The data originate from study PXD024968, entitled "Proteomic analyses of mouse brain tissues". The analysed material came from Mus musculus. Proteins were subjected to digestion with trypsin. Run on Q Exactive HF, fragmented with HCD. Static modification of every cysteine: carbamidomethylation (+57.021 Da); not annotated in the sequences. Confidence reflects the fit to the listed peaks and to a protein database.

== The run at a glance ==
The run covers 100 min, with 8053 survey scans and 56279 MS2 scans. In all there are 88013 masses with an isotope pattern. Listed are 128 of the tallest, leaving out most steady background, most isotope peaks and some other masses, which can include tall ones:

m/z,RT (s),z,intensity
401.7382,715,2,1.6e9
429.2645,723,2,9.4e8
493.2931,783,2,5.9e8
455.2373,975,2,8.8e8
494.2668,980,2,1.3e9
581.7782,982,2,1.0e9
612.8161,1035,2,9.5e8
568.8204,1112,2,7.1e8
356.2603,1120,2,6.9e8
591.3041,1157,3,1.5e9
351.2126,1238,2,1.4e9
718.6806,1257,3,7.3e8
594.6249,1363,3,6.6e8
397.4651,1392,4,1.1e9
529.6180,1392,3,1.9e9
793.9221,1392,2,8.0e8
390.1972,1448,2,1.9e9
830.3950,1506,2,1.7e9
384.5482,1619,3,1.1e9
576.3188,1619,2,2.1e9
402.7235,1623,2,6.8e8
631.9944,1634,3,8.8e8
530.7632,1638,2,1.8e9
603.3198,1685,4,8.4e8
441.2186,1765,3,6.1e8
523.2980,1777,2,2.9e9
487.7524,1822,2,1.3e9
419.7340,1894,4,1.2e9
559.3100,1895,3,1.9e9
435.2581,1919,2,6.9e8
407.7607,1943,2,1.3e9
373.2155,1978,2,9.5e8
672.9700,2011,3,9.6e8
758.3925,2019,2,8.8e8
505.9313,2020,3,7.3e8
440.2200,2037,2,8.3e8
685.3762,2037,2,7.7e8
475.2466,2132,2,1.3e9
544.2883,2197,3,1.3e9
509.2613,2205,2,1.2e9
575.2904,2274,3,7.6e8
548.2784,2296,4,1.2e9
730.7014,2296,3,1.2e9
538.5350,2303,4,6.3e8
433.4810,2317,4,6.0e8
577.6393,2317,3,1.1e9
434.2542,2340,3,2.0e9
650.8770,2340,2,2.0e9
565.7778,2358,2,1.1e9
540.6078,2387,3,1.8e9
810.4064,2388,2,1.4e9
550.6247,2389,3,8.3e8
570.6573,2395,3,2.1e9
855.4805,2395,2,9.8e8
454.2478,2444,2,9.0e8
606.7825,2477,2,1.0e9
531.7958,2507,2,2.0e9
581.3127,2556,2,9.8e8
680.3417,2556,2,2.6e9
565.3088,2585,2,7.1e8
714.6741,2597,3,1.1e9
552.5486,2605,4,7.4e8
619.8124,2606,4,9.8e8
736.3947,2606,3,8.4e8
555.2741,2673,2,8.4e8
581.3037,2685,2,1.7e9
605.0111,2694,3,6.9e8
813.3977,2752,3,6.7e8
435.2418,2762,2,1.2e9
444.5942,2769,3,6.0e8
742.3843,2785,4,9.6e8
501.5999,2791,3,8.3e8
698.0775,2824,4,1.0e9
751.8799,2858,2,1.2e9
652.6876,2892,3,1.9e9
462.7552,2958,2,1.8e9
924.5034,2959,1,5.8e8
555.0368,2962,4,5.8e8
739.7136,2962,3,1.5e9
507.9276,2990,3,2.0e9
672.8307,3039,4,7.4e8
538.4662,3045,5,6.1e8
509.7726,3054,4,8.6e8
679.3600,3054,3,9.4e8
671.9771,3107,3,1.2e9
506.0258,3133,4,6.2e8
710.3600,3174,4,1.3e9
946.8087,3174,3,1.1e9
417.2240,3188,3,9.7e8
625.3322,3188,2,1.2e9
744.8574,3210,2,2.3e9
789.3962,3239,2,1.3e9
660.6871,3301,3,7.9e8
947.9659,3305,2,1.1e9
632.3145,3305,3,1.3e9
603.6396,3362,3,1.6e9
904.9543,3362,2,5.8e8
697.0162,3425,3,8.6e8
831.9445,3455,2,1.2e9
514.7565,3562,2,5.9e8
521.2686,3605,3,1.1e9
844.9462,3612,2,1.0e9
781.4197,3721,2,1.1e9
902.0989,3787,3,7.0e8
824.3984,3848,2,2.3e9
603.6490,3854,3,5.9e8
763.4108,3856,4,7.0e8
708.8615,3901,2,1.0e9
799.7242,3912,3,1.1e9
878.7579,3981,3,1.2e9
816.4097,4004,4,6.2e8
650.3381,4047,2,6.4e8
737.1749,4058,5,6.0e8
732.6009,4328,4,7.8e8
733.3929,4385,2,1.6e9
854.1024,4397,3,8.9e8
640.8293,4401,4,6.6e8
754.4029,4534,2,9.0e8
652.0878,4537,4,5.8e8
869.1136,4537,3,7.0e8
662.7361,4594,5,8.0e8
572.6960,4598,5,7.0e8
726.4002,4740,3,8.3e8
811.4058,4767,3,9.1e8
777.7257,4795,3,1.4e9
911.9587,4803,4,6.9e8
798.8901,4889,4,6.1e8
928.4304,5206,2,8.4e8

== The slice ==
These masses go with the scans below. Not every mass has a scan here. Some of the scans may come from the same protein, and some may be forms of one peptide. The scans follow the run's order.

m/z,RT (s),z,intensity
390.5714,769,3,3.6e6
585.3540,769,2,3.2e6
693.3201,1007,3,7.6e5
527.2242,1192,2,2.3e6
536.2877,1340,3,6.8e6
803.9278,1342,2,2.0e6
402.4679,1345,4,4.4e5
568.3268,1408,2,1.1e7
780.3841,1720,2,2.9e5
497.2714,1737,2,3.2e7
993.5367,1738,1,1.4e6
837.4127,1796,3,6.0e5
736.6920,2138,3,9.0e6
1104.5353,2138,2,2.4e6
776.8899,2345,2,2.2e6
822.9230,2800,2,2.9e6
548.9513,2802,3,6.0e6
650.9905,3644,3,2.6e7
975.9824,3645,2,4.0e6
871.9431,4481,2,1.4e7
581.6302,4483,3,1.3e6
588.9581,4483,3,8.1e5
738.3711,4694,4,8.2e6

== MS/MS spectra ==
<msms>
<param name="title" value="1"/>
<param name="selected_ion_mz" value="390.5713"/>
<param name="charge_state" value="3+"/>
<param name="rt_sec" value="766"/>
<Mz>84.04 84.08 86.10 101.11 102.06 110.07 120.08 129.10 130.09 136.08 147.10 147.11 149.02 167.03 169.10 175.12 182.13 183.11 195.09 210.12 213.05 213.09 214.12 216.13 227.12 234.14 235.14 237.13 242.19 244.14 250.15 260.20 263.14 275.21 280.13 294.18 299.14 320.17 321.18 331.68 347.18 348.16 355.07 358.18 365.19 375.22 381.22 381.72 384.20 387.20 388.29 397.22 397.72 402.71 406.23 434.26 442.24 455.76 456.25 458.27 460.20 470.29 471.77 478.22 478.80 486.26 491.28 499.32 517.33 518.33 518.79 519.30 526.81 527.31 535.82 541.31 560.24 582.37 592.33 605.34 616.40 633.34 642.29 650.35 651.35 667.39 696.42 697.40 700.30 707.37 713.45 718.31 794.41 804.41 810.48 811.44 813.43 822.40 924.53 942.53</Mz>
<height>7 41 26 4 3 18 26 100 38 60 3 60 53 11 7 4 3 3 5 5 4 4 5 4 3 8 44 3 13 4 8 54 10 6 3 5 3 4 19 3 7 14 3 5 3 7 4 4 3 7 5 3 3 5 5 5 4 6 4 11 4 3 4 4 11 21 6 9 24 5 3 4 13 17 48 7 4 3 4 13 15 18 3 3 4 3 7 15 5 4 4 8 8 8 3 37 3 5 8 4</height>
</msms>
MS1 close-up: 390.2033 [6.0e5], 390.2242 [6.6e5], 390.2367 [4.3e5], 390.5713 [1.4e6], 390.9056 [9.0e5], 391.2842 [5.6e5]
Interpretation: VNSRPIKDLK
Confidence: 0.99
Identified fragments: 84.08 = K-NH3 immonium, 86.10 = L/I immonium, 101.11 = K immonium, 129.10 = y1-H2O, 130.09 = y1-NH3, 147.11 = y1, 214.12 = b2, 242.19 = y2-H2O, 260.20 = y2, 358.18 = internal NSR, 375.22 = y3, 455.76 = b8(2+), 470.29 = internal IKDL, 478.80 = y8(2+), 526.81 = y9-H2O(2+), 527.31 = y9-NH3(2+), 535.82 = y9(2+), 616.40 = y5, 667.39 = b6, 713.45 = y6

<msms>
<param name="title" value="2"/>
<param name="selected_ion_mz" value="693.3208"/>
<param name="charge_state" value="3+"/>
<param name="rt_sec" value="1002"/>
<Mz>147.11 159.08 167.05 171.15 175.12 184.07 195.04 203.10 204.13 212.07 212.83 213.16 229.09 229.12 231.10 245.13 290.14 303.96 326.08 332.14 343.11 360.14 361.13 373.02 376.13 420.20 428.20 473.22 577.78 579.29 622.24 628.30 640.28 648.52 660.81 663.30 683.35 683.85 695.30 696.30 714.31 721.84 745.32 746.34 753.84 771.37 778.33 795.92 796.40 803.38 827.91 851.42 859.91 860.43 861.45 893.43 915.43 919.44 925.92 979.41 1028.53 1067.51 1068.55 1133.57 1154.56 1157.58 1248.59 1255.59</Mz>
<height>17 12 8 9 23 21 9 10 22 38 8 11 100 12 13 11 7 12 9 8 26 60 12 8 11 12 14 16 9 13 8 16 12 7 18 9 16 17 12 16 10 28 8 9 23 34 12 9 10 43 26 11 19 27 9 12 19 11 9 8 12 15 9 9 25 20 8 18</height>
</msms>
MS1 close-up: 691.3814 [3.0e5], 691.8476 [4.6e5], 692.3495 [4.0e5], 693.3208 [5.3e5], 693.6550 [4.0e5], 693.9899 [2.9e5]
Interpretation: NNMIVVQGDKHQM[+15.9949]M[+15.9949]SEGK
Confidence: 0.90
Identified fragments: 147.11 = y1, 204.13 = y2, 212.07 = b2-NH3, 229.09 = b2, 332.14 = a3, 343.11 = b3-NH3, 360.14 = b3, 473.22 = b4, 640.28 = y11(2+), 695.30 = y12-H2O(2+), 721.84 = y13-CH4SO(2+), 745.32 = y13-NH3(2+), 753.84 = y13(2+), 771.37 = y14-CH4SO(2+), 803.38 = y14(2+), 827.91 = y15-CH4SO(2+), 859.91 = y15(2+), 979.41 = y8

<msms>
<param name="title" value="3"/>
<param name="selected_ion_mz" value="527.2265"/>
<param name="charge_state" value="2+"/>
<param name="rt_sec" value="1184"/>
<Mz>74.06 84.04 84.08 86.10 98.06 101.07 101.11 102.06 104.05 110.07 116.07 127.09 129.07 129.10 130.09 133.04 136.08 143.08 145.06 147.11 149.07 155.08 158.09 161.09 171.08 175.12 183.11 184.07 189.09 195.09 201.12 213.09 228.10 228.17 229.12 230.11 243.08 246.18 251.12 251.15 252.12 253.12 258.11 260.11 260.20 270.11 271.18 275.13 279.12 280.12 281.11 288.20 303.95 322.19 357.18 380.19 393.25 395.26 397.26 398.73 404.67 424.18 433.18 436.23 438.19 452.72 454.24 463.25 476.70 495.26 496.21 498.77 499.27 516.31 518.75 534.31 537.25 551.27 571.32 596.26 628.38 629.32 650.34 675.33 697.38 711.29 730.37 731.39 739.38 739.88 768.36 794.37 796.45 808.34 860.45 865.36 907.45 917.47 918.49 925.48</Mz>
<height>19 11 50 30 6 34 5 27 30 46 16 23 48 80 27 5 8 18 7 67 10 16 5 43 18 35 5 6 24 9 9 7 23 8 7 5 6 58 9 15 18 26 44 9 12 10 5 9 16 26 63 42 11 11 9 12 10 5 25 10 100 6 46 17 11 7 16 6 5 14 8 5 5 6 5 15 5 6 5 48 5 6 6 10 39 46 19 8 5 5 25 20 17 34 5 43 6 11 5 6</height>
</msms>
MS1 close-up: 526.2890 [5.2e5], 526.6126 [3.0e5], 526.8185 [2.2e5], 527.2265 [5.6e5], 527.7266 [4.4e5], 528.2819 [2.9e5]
Interpretation: TSGPDCNFR
Confidence: 0.99
Identified fragments: 74.06 = a1, 133.04 = C(cam) immonium, 158.09 = y1-NH3, 161.09 = a2, 171.08 = b2-H2O, 175.12 = y1, 189.09 = b2, 228.10 = b3-H2O, 270.11 = internal GPD, 322.19 = y2, 404.67 = y6(2+), 424.18 = y7-H2O(2+), 433.18 = y7(2+), 436.23 = y3, 476.70 = y8(2+), 596.26 = y4, 711.29 = y5, 808.34 = y6, 865.36 = y7

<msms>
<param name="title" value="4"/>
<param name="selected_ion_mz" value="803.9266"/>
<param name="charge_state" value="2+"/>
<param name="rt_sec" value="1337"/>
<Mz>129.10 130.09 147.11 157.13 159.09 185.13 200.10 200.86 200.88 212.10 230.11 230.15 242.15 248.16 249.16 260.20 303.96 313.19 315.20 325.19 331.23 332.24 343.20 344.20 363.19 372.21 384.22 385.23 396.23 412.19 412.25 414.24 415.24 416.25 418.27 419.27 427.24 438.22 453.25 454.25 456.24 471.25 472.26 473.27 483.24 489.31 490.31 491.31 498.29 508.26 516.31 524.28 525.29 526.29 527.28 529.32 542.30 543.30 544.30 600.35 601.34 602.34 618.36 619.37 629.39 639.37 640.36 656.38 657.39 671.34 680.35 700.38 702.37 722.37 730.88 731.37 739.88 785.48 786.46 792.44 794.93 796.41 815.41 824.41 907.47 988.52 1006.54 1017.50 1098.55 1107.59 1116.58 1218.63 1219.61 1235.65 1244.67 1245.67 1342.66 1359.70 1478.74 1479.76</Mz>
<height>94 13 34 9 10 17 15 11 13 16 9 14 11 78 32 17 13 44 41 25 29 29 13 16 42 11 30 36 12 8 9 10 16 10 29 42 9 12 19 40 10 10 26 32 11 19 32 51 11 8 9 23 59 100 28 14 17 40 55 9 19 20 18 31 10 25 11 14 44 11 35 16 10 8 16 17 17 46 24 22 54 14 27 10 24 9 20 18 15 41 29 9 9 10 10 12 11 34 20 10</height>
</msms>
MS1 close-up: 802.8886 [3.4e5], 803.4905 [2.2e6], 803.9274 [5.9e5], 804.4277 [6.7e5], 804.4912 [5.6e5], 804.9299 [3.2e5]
Interpretation: KGWQTVDTTVKDTK
Confidence: 0.99
Identified fragments: 129.10 = y1-H2O, 130.09 = y1-NH3, 147.11 = y1, 159.09 = W immonium, 230.15 = y2-H2O, 248.16 = y2, 343.20 = internal VKD, 344.20 = a3, 363.19 = y3, 372.21 = b3, 454.25 = y8(2+), 473.27 = y4-H2O, 483.24 = b4-NH3, 671.34 = b12-H2O(2+), 680.35 = b12(2+), 700.38 = b6, 702.37 = y12-H2O(2+), 722.37 = b13-NH3(2+), 730.88 = b13(2+), 731.37 = y13-NH3(2+), 739.88 = y13(2+), 792.44 = y7, 794.93 = precursor-H2O(2+), 815.41 = b7, 907.47 = y8, 988.52 = y9-H2O, 1006.54 = y9, 1017.50 = b9, 1098.55 = b10-H2O, 1107.59 = y10, 1116.58 = b10, 1218.63 = y11-NH3, 1235.65 = y11, 1244.67 = b11, 1245.67 = b11 13C, 1342.66 = b12-NH3, 1359.70 = b12, 1478.74 = y13

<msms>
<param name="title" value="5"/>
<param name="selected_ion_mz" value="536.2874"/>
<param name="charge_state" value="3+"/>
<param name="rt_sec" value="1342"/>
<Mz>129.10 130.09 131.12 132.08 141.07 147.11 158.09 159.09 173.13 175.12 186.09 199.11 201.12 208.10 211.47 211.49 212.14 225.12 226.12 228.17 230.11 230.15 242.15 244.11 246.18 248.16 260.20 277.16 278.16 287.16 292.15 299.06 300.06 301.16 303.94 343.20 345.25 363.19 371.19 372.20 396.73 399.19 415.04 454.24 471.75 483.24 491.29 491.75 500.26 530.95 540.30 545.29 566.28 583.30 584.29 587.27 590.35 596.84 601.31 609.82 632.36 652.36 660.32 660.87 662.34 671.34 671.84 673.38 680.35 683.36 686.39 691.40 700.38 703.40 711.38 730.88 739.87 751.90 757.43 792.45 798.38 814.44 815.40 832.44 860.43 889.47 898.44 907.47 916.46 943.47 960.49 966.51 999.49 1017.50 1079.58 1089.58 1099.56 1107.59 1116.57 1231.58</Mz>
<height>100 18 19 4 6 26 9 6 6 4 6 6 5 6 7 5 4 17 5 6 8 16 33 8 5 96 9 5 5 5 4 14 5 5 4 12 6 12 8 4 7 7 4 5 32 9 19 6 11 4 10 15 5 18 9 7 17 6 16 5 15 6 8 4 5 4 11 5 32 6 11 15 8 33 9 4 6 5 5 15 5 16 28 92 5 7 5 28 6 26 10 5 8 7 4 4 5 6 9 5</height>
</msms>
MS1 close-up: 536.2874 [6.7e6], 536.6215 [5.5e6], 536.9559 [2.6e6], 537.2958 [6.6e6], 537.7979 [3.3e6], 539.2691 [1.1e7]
The same neutral mass as scan 4, in a different charge state and at about the same time. Shared peaks include scan 4's y1, y2, y3, y7, y8, y8(2+), y10 and y13(2+).
Interpretation: KGWQTVDTTVKDTK
Confidence: 0.99
Identified fragments: 129.10 = y1-H2O, 130.09 = y1-NH3, 147.11 = y1, 159.09 = W immonium, 173.13 = internal TV-CO, 201.12 = internal TV, 228.17 = internal VK, 230.11 = internal QT, 230.15 = y2-H2O, 244.11 = internal GW, 248.16 = y2, 287.16 = y5-NH3(2+), 292.15 = b5-H2O(2+), 301.16 = b5(2+), 343.20 = internal VKD, 363.19 = y3, 372.20 = b3, 396.73 = y7(2+), 454.24 = y8(2+), 483.24 = b4-NH3, 491.29 = y4, 500.26 = b4, 545.29 = y10-H2O(2+), 583.30 = b5-H2O, 584.29 = b5-NH3, 590.35 = y5, 601.31 = b5, 609.82 = y11-NH3(2+), 671.34 = b12-H2O(2+), 671.84 = b12-NH3(2+), 673.38 = y6-H2O, 680.35 = b12(2+), 683.36 = b6-NH3, 691.40 = y6, 700.38 = b6, 730.88 = b13(2+), 739.87 = y13(2+), 792.45 = y7, 798.38 = b7-NH3, 815.40 = b7, 889.47 = y8-H2O, 898.44 = b8-H2O, 907.47 = y8, 916.46 = b8, 999.49 = b9-H2O, 1017.50 = b9, 1089.58 = y10-H2O, 1099.56 = b10-NH3, 1107.59 = y10, 1116.57 = b10

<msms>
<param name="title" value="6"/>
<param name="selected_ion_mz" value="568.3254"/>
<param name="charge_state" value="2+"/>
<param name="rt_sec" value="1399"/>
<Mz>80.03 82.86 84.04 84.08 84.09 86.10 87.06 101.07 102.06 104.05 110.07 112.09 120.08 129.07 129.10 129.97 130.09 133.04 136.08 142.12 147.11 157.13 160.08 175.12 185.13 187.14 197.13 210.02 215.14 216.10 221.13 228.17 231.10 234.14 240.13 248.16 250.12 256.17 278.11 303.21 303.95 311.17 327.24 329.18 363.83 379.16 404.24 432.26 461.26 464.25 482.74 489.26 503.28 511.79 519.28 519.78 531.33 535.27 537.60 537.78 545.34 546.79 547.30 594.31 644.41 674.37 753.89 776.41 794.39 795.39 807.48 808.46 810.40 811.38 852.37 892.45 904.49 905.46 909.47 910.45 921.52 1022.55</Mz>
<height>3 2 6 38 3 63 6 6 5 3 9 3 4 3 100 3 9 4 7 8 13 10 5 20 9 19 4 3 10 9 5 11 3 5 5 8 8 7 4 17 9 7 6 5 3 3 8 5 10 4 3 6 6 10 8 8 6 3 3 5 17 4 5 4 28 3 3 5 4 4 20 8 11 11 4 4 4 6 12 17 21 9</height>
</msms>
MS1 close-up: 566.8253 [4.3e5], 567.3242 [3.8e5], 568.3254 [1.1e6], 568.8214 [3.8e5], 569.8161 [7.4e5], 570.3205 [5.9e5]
Interpretation: ITNYVIEKR
Confidence: 0.65
Not ruled out: ITNYIVEKR (0.20)
Identified fragments (first sequence): 84.04 = E-H2O immonium, 84.08 = K-NH3 immonium, 86.10 = L/I immonium, 87.06 = N immonium, 102.06 = E immonium, 112.09 = R-NH3 immonium, 136.08 = Y immonium, 175.12 = y1, 187.14 = a2, 197.13 = b2-H2O, 215.14 = b2, 303.21 = y2, 311.17 = b3-H2O, 329.18 = b3, 404.24 = y6(2+), 432.26 = y3, 461.26 = y7(2+), 503.28 = y8-NH3(2+), 511.79 = y8(2+), 545.34 = y4, 644.41 = y5, 807.48 = y6, 904.49 = y7-NH3, 921.52 = y7

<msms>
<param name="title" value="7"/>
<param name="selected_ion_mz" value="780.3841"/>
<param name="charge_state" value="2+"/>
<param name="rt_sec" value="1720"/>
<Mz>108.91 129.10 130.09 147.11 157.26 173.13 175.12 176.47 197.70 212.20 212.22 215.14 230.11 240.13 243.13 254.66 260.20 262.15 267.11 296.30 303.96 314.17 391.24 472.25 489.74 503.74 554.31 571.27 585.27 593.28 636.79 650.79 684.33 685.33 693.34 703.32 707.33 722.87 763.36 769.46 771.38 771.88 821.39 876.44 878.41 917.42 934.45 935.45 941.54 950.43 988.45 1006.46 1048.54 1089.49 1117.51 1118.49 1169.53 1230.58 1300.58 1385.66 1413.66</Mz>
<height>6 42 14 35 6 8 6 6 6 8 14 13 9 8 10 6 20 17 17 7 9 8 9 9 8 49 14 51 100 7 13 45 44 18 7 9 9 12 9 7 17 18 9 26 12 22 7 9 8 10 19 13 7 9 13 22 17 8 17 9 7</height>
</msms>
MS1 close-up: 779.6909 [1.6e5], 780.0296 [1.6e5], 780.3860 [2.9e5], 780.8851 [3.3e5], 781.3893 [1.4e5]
Interpretation: DSLRPDHGQYMIK
Confidence: 0.99
Identified fragments: 129.10 = y1-H2O, 130.09 = y1-NH3, 147.11 = y1, 260.20 = y2, 391.24 = y3, 472.25 = b4, 503.74 = b9(2+), 554.31 = y4, 585.27 = b10(2+), 650.79 = b11(2+), 684.33 = b6, 707.33 = b12(2+), 722.87 = y12(2+), 771.38 = precursor-H2O(2+), 771.88 = precursor-NH3(2+), 821.39 = b7, 876.44 = y7, 878.41 = b8, 988.45 = b9-H2O, 1006.46 = b9, 1169.53 = b10, 1300.58 = b11, 1385.66 = a12, 1413.66 = b12

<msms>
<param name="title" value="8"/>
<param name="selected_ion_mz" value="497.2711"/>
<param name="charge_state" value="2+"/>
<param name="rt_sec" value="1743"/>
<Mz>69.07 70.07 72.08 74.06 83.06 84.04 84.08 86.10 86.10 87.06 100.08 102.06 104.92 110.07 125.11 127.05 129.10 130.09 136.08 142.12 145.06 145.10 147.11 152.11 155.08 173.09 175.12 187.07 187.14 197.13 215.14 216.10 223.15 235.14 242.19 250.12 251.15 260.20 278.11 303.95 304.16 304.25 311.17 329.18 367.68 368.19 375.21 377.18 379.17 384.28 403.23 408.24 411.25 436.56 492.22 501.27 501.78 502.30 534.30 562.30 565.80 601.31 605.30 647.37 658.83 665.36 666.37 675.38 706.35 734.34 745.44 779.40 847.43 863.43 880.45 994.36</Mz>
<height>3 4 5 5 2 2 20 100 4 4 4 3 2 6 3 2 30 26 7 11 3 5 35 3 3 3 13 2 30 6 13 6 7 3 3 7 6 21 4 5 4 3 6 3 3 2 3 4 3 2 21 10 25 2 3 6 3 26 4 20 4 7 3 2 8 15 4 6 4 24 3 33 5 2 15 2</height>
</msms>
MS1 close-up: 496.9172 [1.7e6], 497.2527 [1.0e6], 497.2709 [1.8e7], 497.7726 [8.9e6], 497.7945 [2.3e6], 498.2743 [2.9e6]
Interpretation: ITNYVVER
Confidence: 0.99
Identified fragments: 72.08 = V immonium, 74.06 = T immonium, 84.04 = E-H2O immonium, 86.10 = L/I immonium, 87.06 = N immonium, 102.06 = E immonium, 136.08 = Y immonium, 175.12 = y1, 187.14 = a2, 197.13 = b2-H2O, 215.14 = b2, 216.10 = internal TN, 250.12 = internal NY-CO, 278.11 = internal NY, 304.16 = y2, 311.17 = b3-H2O, 329.18 = b3, 377.18 = internal NYV, 403.23 = y3, 502.30 = y4, 665.36 = y5, 779.40 = y6, 863.43 = y7-NH3, 880.45 = y7

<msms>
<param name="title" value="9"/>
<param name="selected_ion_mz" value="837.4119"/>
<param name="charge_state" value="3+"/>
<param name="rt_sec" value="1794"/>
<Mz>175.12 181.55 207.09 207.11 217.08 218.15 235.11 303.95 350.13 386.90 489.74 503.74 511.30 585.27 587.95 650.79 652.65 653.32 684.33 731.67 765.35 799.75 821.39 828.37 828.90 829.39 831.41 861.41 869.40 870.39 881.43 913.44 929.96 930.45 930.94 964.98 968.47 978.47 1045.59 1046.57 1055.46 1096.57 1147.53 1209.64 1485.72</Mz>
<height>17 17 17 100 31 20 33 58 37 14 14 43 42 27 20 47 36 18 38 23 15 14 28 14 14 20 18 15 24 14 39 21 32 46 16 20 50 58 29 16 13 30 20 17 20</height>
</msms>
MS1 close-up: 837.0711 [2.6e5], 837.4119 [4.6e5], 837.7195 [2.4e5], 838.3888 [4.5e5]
Interpretation: DSLRPDHGQYMIKVENDHGVAK isolated at M+1
Confidence: 0.90
Identified fragments: 218.15 = y2, 503.74 = b9(2+), 511.30 = y5, 585.27 = b10(2+), 650.79 = b11(2+), 684.33 = b6, 821.39 = b7, 831.41 = precursor-NH3(3+), 869.40 = y8, 913.44 = y16(2+), 968.47 = y9, 1096.57 = y10, 1209.64 = y11, 1485.72 = y13-H2O

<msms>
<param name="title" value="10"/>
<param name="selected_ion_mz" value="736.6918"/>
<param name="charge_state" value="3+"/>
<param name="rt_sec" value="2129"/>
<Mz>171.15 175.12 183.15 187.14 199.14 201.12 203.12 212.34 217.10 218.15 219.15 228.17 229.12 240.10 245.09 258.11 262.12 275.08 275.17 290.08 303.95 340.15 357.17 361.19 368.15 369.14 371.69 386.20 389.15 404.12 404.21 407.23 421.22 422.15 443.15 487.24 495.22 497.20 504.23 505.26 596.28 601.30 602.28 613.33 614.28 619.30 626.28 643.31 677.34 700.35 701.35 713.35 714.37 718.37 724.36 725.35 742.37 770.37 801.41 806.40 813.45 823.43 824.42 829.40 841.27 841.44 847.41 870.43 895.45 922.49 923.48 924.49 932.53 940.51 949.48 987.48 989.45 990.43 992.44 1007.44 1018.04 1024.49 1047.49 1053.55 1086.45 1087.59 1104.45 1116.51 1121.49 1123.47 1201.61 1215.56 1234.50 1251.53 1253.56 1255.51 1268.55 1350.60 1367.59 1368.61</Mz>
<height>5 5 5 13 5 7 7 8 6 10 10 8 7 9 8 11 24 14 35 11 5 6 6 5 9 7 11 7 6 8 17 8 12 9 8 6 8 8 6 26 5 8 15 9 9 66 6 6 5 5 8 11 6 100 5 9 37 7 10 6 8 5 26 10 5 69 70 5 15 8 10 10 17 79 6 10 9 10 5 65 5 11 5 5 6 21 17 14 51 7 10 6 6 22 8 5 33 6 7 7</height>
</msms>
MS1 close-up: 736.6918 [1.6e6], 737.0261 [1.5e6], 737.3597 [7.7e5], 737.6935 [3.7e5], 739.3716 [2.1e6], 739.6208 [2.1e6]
Interpretation: VKEQQEVVFNCEVNTEGAK
Confidence: 0.98
Identified fragments: 171.15 = internal VV-CO, 199.14 = internal VV, 201.12 = y2-NH3, 218.15 = y2, 228.17 = b2, 229.12 = internal EV, 240.10 = internal EQ-H2O, 258.11 = internal EQ, 262.12 = internal FN, 275.08 = internal NC, 275.17 = y3, 290.08 = internal CE, 357.17 = internal QEV, 361.19 = internal VFN, 371.69 = b6(2+), 386.20 = y4-H2O, 389.15 = internal CEV, 404.12 = internal NCE, 404.21 = y4, 421.22 = b7(2+), 422.15 = internal FNC, 495.22 = y9-H2O(2+), 504.23 = y9(2+), 505.26 = y5, 601.30 = y6-H2O, 602.28 = y6-NH3, 613.33 = b5, 619.30 = y6, 701.35 = y7-NH3, 718.37 = y7, 724.36 = b6-H2O, 725.35 = b6-NH3, 742.37 = b6, 813.45 = a7, 823.43 = b7-H2O, 824.42 = b7-NH3, 829.40 = y8-H2O, 841.44 = b7, 847.41 = y8, 922.49 = b8-H2O, 923.48 = b8-NH3, 940.51 = b8, 990.43 = y9-NH3, 1007.44 = y9, 1104.45 = y10-NH3, 1121.49 = y10, 1251.53 = y11-NH3, 1268.55 = y11, 1350.60 = y12-NH3

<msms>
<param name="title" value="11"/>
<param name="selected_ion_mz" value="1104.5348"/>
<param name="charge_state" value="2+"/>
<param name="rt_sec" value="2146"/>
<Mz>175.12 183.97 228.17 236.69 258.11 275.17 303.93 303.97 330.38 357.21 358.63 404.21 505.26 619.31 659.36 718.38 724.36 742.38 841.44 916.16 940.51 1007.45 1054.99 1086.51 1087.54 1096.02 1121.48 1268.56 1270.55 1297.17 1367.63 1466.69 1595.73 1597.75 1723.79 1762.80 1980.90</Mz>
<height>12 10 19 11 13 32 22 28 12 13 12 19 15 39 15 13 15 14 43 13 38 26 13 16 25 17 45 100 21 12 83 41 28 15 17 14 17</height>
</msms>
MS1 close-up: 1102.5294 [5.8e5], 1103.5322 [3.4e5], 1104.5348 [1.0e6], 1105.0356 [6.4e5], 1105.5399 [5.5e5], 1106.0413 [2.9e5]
The same neutral mass as scan 10, at another charge and at about the same time. Recurring here: scan 10's y3, y4, y5, y6, y7, y9, y10 and y11.
Interpretation: VKEQQEVVFNCEVNTEGAK
Confidence: 0.99
Identified fragments: 228.17 = b2, 258.11 = internal EQ, 275.17 = y3, 357.21 = b3, 404.21 = y4, 505.26 = y5, 619.31 = y6, 718.38 = y7, 742.38 = b6, 841.44 = b7, 940.51 = b8, 1007.45 = y9, 1054.99 = y18(2+), 1096.02 = precursor-NH3(2+), 1121.48 = y10, 1268.56 = y11, 1367.63 = y12, 1466.69 = y13, 1595.73 = y14, 1723.79 = y15, 1980.90 = y17

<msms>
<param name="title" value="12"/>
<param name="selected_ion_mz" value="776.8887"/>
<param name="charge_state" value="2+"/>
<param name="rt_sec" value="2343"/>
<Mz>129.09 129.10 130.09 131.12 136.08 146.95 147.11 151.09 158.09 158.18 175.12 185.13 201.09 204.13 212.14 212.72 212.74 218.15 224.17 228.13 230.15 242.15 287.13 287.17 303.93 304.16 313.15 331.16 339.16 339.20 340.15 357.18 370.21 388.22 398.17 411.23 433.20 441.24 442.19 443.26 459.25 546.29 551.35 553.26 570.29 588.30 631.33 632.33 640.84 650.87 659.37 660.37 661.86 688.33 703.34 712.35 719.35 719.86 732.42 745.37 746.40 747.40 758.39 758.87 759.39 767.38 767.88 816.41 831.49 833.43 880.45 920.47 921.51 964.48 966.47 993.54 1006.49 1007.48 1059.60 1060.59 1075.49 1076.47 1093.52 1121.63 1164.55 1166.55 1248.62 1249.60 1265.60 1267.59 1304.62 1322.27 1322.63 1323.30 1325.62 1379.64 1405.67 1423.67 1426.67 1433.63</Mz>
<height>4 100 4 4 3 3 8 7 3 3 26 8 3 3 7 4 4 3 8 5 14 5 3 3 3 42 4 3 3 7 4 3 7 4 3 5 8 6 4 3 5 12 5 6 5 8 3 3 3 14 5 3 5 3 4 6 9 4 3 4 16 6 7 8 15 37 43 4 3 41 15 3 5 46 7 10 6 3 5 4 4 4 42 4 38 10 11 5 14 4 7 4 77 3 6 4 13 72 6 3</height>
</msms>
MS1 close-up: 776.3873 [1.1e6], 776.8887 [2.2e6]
Relative to scan 8, the neutral mass is about 559.24 Da heavier. The peaks in common include scan 8's y1, y2 and y7.
Interpretation: DDGGSKITNYVVER
Confidence: 0.90
Identified fragments: 136.08 = Y immonium, 158.09 = y1-NH3, 175.12 = y1, 287.13 = y2-NH3, 304.16 = y2, 661.86 = y12(2+), 767.88 = precursor-H2O(2+), 880.45 = y7, 993.54 = y8, 1121.63 = y9, 1249.60 = b12

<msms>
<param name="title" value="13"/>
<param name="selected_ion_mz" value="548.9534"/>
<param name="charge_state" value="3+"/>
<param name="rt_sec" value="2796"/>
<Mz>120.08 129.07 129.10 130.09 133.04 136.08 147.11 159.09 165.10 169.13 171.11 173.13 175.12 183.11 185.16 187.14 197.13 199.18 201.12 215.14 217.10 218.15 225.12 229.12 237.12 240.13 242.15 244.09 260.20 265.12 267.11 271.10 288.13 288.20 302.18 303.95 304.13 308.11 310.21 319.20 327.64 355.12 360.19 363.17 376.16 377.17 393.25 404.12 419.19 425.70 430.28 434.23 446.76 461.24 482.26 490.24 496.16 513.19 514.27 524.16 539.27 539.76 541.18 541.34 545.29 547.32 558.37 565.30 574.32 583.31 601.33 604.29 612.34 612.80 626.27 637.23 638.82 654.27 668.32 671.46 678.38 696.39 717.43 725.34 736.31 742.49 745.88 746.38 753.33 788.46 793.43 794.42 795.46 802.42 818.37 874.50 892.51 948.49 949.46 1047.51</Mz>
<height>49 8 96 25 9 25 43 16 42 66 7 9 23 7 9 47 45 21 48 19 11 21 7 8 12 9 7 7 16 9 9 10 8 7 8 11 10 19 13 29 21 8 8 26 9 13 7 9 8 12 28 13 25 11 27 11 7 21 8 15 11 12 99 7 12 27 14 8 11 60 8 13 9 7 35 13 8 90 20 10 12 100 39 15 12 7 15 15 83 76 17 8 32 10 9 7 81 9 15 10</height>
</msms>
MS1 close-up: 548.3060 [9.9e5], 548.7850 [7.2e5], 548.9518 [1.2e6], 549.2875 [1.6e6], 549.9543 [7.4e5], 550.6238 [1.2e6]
Interpretation: CNEHLVPVLTYTAK
Confidence: 0.99
Identified fragments: 129.10 = y1-H2O, 130.09 = y1-NH3, 133.04 = a1, 136.08 = Y immonium, 147.11 = y1, 169.13 = internal VP-CO, 187.14 = internal LT-CO, 197.13 = internal VP, 201.12 = y2-NH3, 215.14 = internal LT, 218.15 = y2, 237.12 = internal TY-CO, 244.09 = internal NE, 265.12 = internal TY, 267.11 = internal EH, 271.10 = b4(2+), 310.21 = internal LVP, 319.20 = y3, 327.64 = b5(2+), 377.17 = b6(2+), 404.12 = b3, 425.70 = b7(2+), 446.76 = y8(2+), 482.26 = y4, 513.19 = a4, 524.16 = b4-NH3, 541.18 = b4, 565.30 = y5-H2O, 574.32 = internal PVLTY, 583.31 = y5, 626.27 = a5, 637.23 = b5-NH3, 654.27 = b5, 678.38 = y6-H2O, 696.39 = y6, 736.31 = b6-NH3, 753.33 = b6, 795.46 = y7, 874.50 = y8-H2O, 892.51 = y8, 949.46 = b8

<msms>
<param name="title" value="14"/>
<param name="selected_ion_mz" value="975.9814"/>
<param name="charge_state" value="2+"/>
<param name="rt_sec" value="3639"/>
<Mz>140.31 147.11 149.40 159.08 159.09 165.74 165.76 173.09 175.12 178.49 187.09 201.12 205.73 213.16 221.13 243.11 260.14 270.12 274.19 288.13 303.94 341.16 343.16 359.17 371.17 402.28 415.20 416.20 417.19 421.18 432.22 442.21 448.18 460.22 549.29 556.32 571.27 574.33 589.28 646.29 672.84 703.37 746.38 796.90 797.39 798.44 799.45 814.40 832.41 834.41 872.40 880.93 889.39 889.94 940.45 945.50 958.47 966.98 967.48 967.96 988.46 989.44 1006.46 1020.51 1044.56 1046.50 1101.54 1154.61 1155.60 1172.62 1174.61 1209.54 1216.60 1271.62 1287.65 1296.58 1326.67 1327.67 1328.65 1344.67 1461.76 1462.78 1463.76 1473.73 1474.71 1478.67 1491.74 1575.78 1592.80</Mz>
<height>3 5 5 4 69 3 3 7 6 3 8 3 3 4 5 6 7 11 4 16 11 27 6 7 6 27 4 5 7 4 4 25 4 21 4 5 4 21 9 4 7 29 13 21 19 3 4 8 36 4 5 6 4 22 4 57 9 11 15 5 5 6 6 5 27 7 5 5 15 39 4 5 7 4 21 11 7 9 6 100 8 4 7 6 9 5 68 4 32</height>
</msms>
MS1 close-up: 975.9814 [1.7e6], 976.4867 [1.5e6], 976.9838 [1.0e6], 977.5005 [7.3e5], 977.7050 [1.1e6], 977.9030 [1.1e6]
Interpretation: ATWTFGDQVLEEGDRVK
Confidence: 0.99
Identified fragments: 147.11 = y1, 159.09 = W immonium, 173.09 = b2, 213.16 = internal VL, 260.14 = internal TW-CO, 270.12 = internal TW-H2O, 288.13 = internal TW, 341.16 = b3-H2O, 343.16 = internal DQV, 359.17 = b3, 402.28 = y3, 442.21 = b4-H2O, 460.22 = b4, 556.32 = y5-H2O, 574.33 = y5, 589.28 = b5-H2O, 646.29 = b6-H2O, 672.84 = y12(2+), 703.37 = y6, 746.38 = y13(2+), 796.90 = y14(2+), 814.40 = y7-H2O, 832.41 = y7, 880.93 = y15-H2O(2+), 889.39 = b8-H2O, 889.94 = y15(2+), 940.45 = y16(2+), 945.50 = y8, 966.98 = precursor-H2O(2+), 967.48 = precursor-H2O(2+) 13C, 989.44 = b9-NH3, 1006.46 = b9, 1044.56 = y9, 1101.54 = b10-H2O, 1154.61 = y10-H2O, 1155.60 = y10-NH3, 1172.62 = y10, 1287.65 = y11, 1326.67 = y12-H2O, 1327.67 = y12-H2O 13C, 1344.67 = y12, 1473.73 = y13-H2O, 1474.71 = y13-NH3, 1491.74 = y13, 1592.80 = y14

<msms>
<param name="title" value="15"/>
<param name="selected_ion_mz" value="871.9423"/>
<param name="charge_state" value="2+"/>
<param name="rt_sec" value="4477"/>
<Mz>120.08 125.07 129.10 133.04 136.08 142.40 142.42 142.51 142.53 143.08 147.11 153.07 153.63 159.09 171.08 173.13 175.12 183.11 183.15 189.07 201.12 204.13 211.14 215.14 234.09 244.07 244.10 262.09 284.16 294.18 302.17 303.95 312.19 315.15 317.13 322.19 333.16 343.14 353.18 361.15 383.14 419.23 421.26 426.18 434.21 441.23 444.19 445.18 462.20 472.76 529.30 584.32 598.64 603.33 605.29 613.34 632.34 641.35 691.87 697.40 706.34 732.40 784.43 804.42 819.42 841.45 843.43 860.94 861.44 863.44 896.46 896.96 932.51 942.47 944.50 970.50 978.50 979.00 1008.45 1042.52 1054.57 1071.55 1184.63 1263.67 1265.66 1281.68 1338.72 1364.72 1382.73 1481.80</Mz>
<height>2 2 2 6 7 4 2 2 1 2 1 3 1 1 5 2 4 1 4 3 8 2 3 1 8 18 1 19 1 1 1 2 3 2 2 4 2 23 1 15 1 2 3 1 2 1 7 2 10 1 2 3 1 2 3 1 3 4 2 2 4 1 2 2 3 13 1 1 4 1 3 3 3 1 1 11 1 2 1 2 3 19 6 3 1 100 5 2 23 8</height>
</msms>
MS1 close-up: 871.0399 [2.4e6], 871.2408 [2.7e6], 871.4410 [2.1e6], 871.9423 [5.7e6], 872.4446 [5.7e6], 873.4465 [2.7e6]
Interpretation: CTVTPLTEGSLYVFR
Confidence: 0.99
Identified fragments: 120.08 = F immonium, 133.04 = a1, 136.08 = Y immonium, 173.13 = internal TV-CO, 175.12 = y1, 183.11 = internal TV-H2O, 183.15 = internal PL-CO, 201.12 = internal TV, 211.14 = internal PL, 215.14 = internal LT, 234.09 = a2, 244.07 = b2-H2O, 262.09 = b2, 284.16 = internal TVT-H2O, 294.18 = internal TPL-H2O, 302.17 = internal TVT, 312.19 = internal TPL, 322.19 = y2, 333.16 = a3, 343.14 = b3-H2O, 361.15 = b3, 421.26 = y3, 434.21 = a4, 441.23 = internal PLTE, 444.19 = b4-H2O, 462.20 = b4, 584.32 = y4, 632.34 = y11-H2O(2+), 641.35 = y11(2+), 691.87 = y12(2+), 697.40 = y5, 732.40 = y13-H2O(2+), 784.43 = y6, 841.45 = y7, 970.50 = y8, 1071.55 = y9, 1184.63 = y10, 1263.67 = y11-H2O, 1281.68 = y11, 1364.72 = y12-H2O, 1382.73 = y12, 1481.80 = y13

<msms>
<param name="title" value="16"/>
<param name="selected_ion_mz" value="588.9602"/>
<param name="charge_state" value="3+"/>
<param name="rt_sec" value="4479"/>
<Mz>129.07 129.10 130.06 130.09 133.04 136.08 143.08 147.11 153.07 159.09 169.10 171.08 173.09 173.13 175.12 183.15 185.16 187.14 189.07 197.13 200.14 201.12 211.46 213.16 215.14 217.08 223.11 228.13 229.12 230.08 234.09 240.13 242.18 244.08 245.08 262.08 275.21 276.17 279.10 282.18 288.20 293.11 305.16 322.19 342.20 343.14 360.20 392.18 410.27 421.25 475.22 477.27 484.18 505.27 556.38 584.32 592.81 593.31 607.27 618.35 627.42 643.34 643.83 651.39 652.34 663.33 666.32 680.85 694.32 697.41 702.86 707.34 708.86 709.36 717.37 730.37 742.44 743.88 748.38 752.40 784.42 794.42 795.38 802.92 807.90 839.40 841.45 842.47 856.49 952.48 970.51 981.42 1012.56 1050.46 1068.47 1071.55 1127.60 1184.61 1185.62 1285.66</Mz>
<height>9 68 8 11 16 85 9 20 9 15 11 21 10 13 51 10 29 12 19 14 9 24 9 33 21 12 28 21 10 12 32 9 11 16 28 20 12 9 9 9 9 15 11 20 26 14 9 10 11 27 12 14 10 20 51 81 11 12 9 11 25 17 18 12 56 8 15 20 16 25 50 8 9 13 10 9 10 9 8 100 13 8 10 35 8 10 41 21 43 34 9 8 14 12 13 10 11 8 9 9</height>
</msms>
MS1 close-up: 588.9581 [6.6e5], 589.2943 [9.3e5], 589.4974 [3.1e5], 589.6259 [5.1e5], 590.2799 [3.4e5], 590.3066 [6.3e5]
Interpretation: unidentified

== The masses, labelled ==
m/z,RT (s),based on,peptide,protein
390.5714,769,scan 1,VNSRPIKDLK,Ttn
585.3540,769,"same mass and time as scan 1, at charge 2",VNSRPIKDLK,Ttn
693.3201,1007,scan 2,NNMIVVQGDKHQM[+15.9949]M[+15.9949]SEGK,Ttn
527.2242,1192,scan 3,TSGPDCNFR,Ttn
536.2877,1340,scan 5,KGWQTVDTTVKDTK,Ttn
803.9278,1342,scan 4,KGWQTVDTTVKDTK,Ttn
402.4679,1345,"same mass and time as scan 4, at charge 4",KGWQTVDTTVKDTK,Ttn
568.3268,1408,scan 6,ITNYVIEKR (uncertain),"Ttn, if the peptide is right"
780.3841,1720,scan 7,DSLRPDHGQYMIK,Ttn
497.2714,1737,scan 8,ITNYVVER,Ttn
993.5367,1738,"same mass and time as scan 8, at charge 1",ITNYVVER,Ttn
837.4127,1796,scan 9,DSLRPDHGQYMIKVENDHGVAK isolated at M+1,Ttn
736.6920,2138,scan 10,VKEQQEVVFNCEVNTEGAK,Ttn
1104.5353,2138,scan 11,VKEQQEVVFNCEVNTEGAK,Ttn
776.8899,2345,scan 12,DDGGSKITNYVVER,Ttn
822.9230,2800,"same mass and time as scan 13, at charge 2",CNEHLVPVLTYTAK,Ttn
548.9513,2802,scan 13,CNEHLVPVLTYTAK,Ttn
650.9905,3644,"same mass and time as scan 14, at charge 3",ATWTFGDQVLEEGDRVK,Ttn
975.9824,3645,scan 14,ATWTFGDQVLEEGDRVK,Ttn
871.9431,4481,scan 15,CTVTPLTEGSLYVFR,Ttn
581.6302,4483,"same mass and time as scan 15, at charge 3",CTVTPLTEGSLYVFR,Ttn
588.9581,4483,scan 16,not assigned,-
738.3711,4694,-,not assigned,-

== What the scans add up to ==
- Scans 1, 2, 3, 4, 5, 7, 8, 9, 10, 11, 12, 13, 14 and 15: 12 peptides of Titin (Ttn, A2ASS6). These scans cover residues 14440-14458, 14736-14753, 15215-15231, 15598-15611, 15917-15945, 16025-16033, 16123-16132, 16418-16431 and 16559-16580 of its 35213 residues. Scan 6 may belong here too.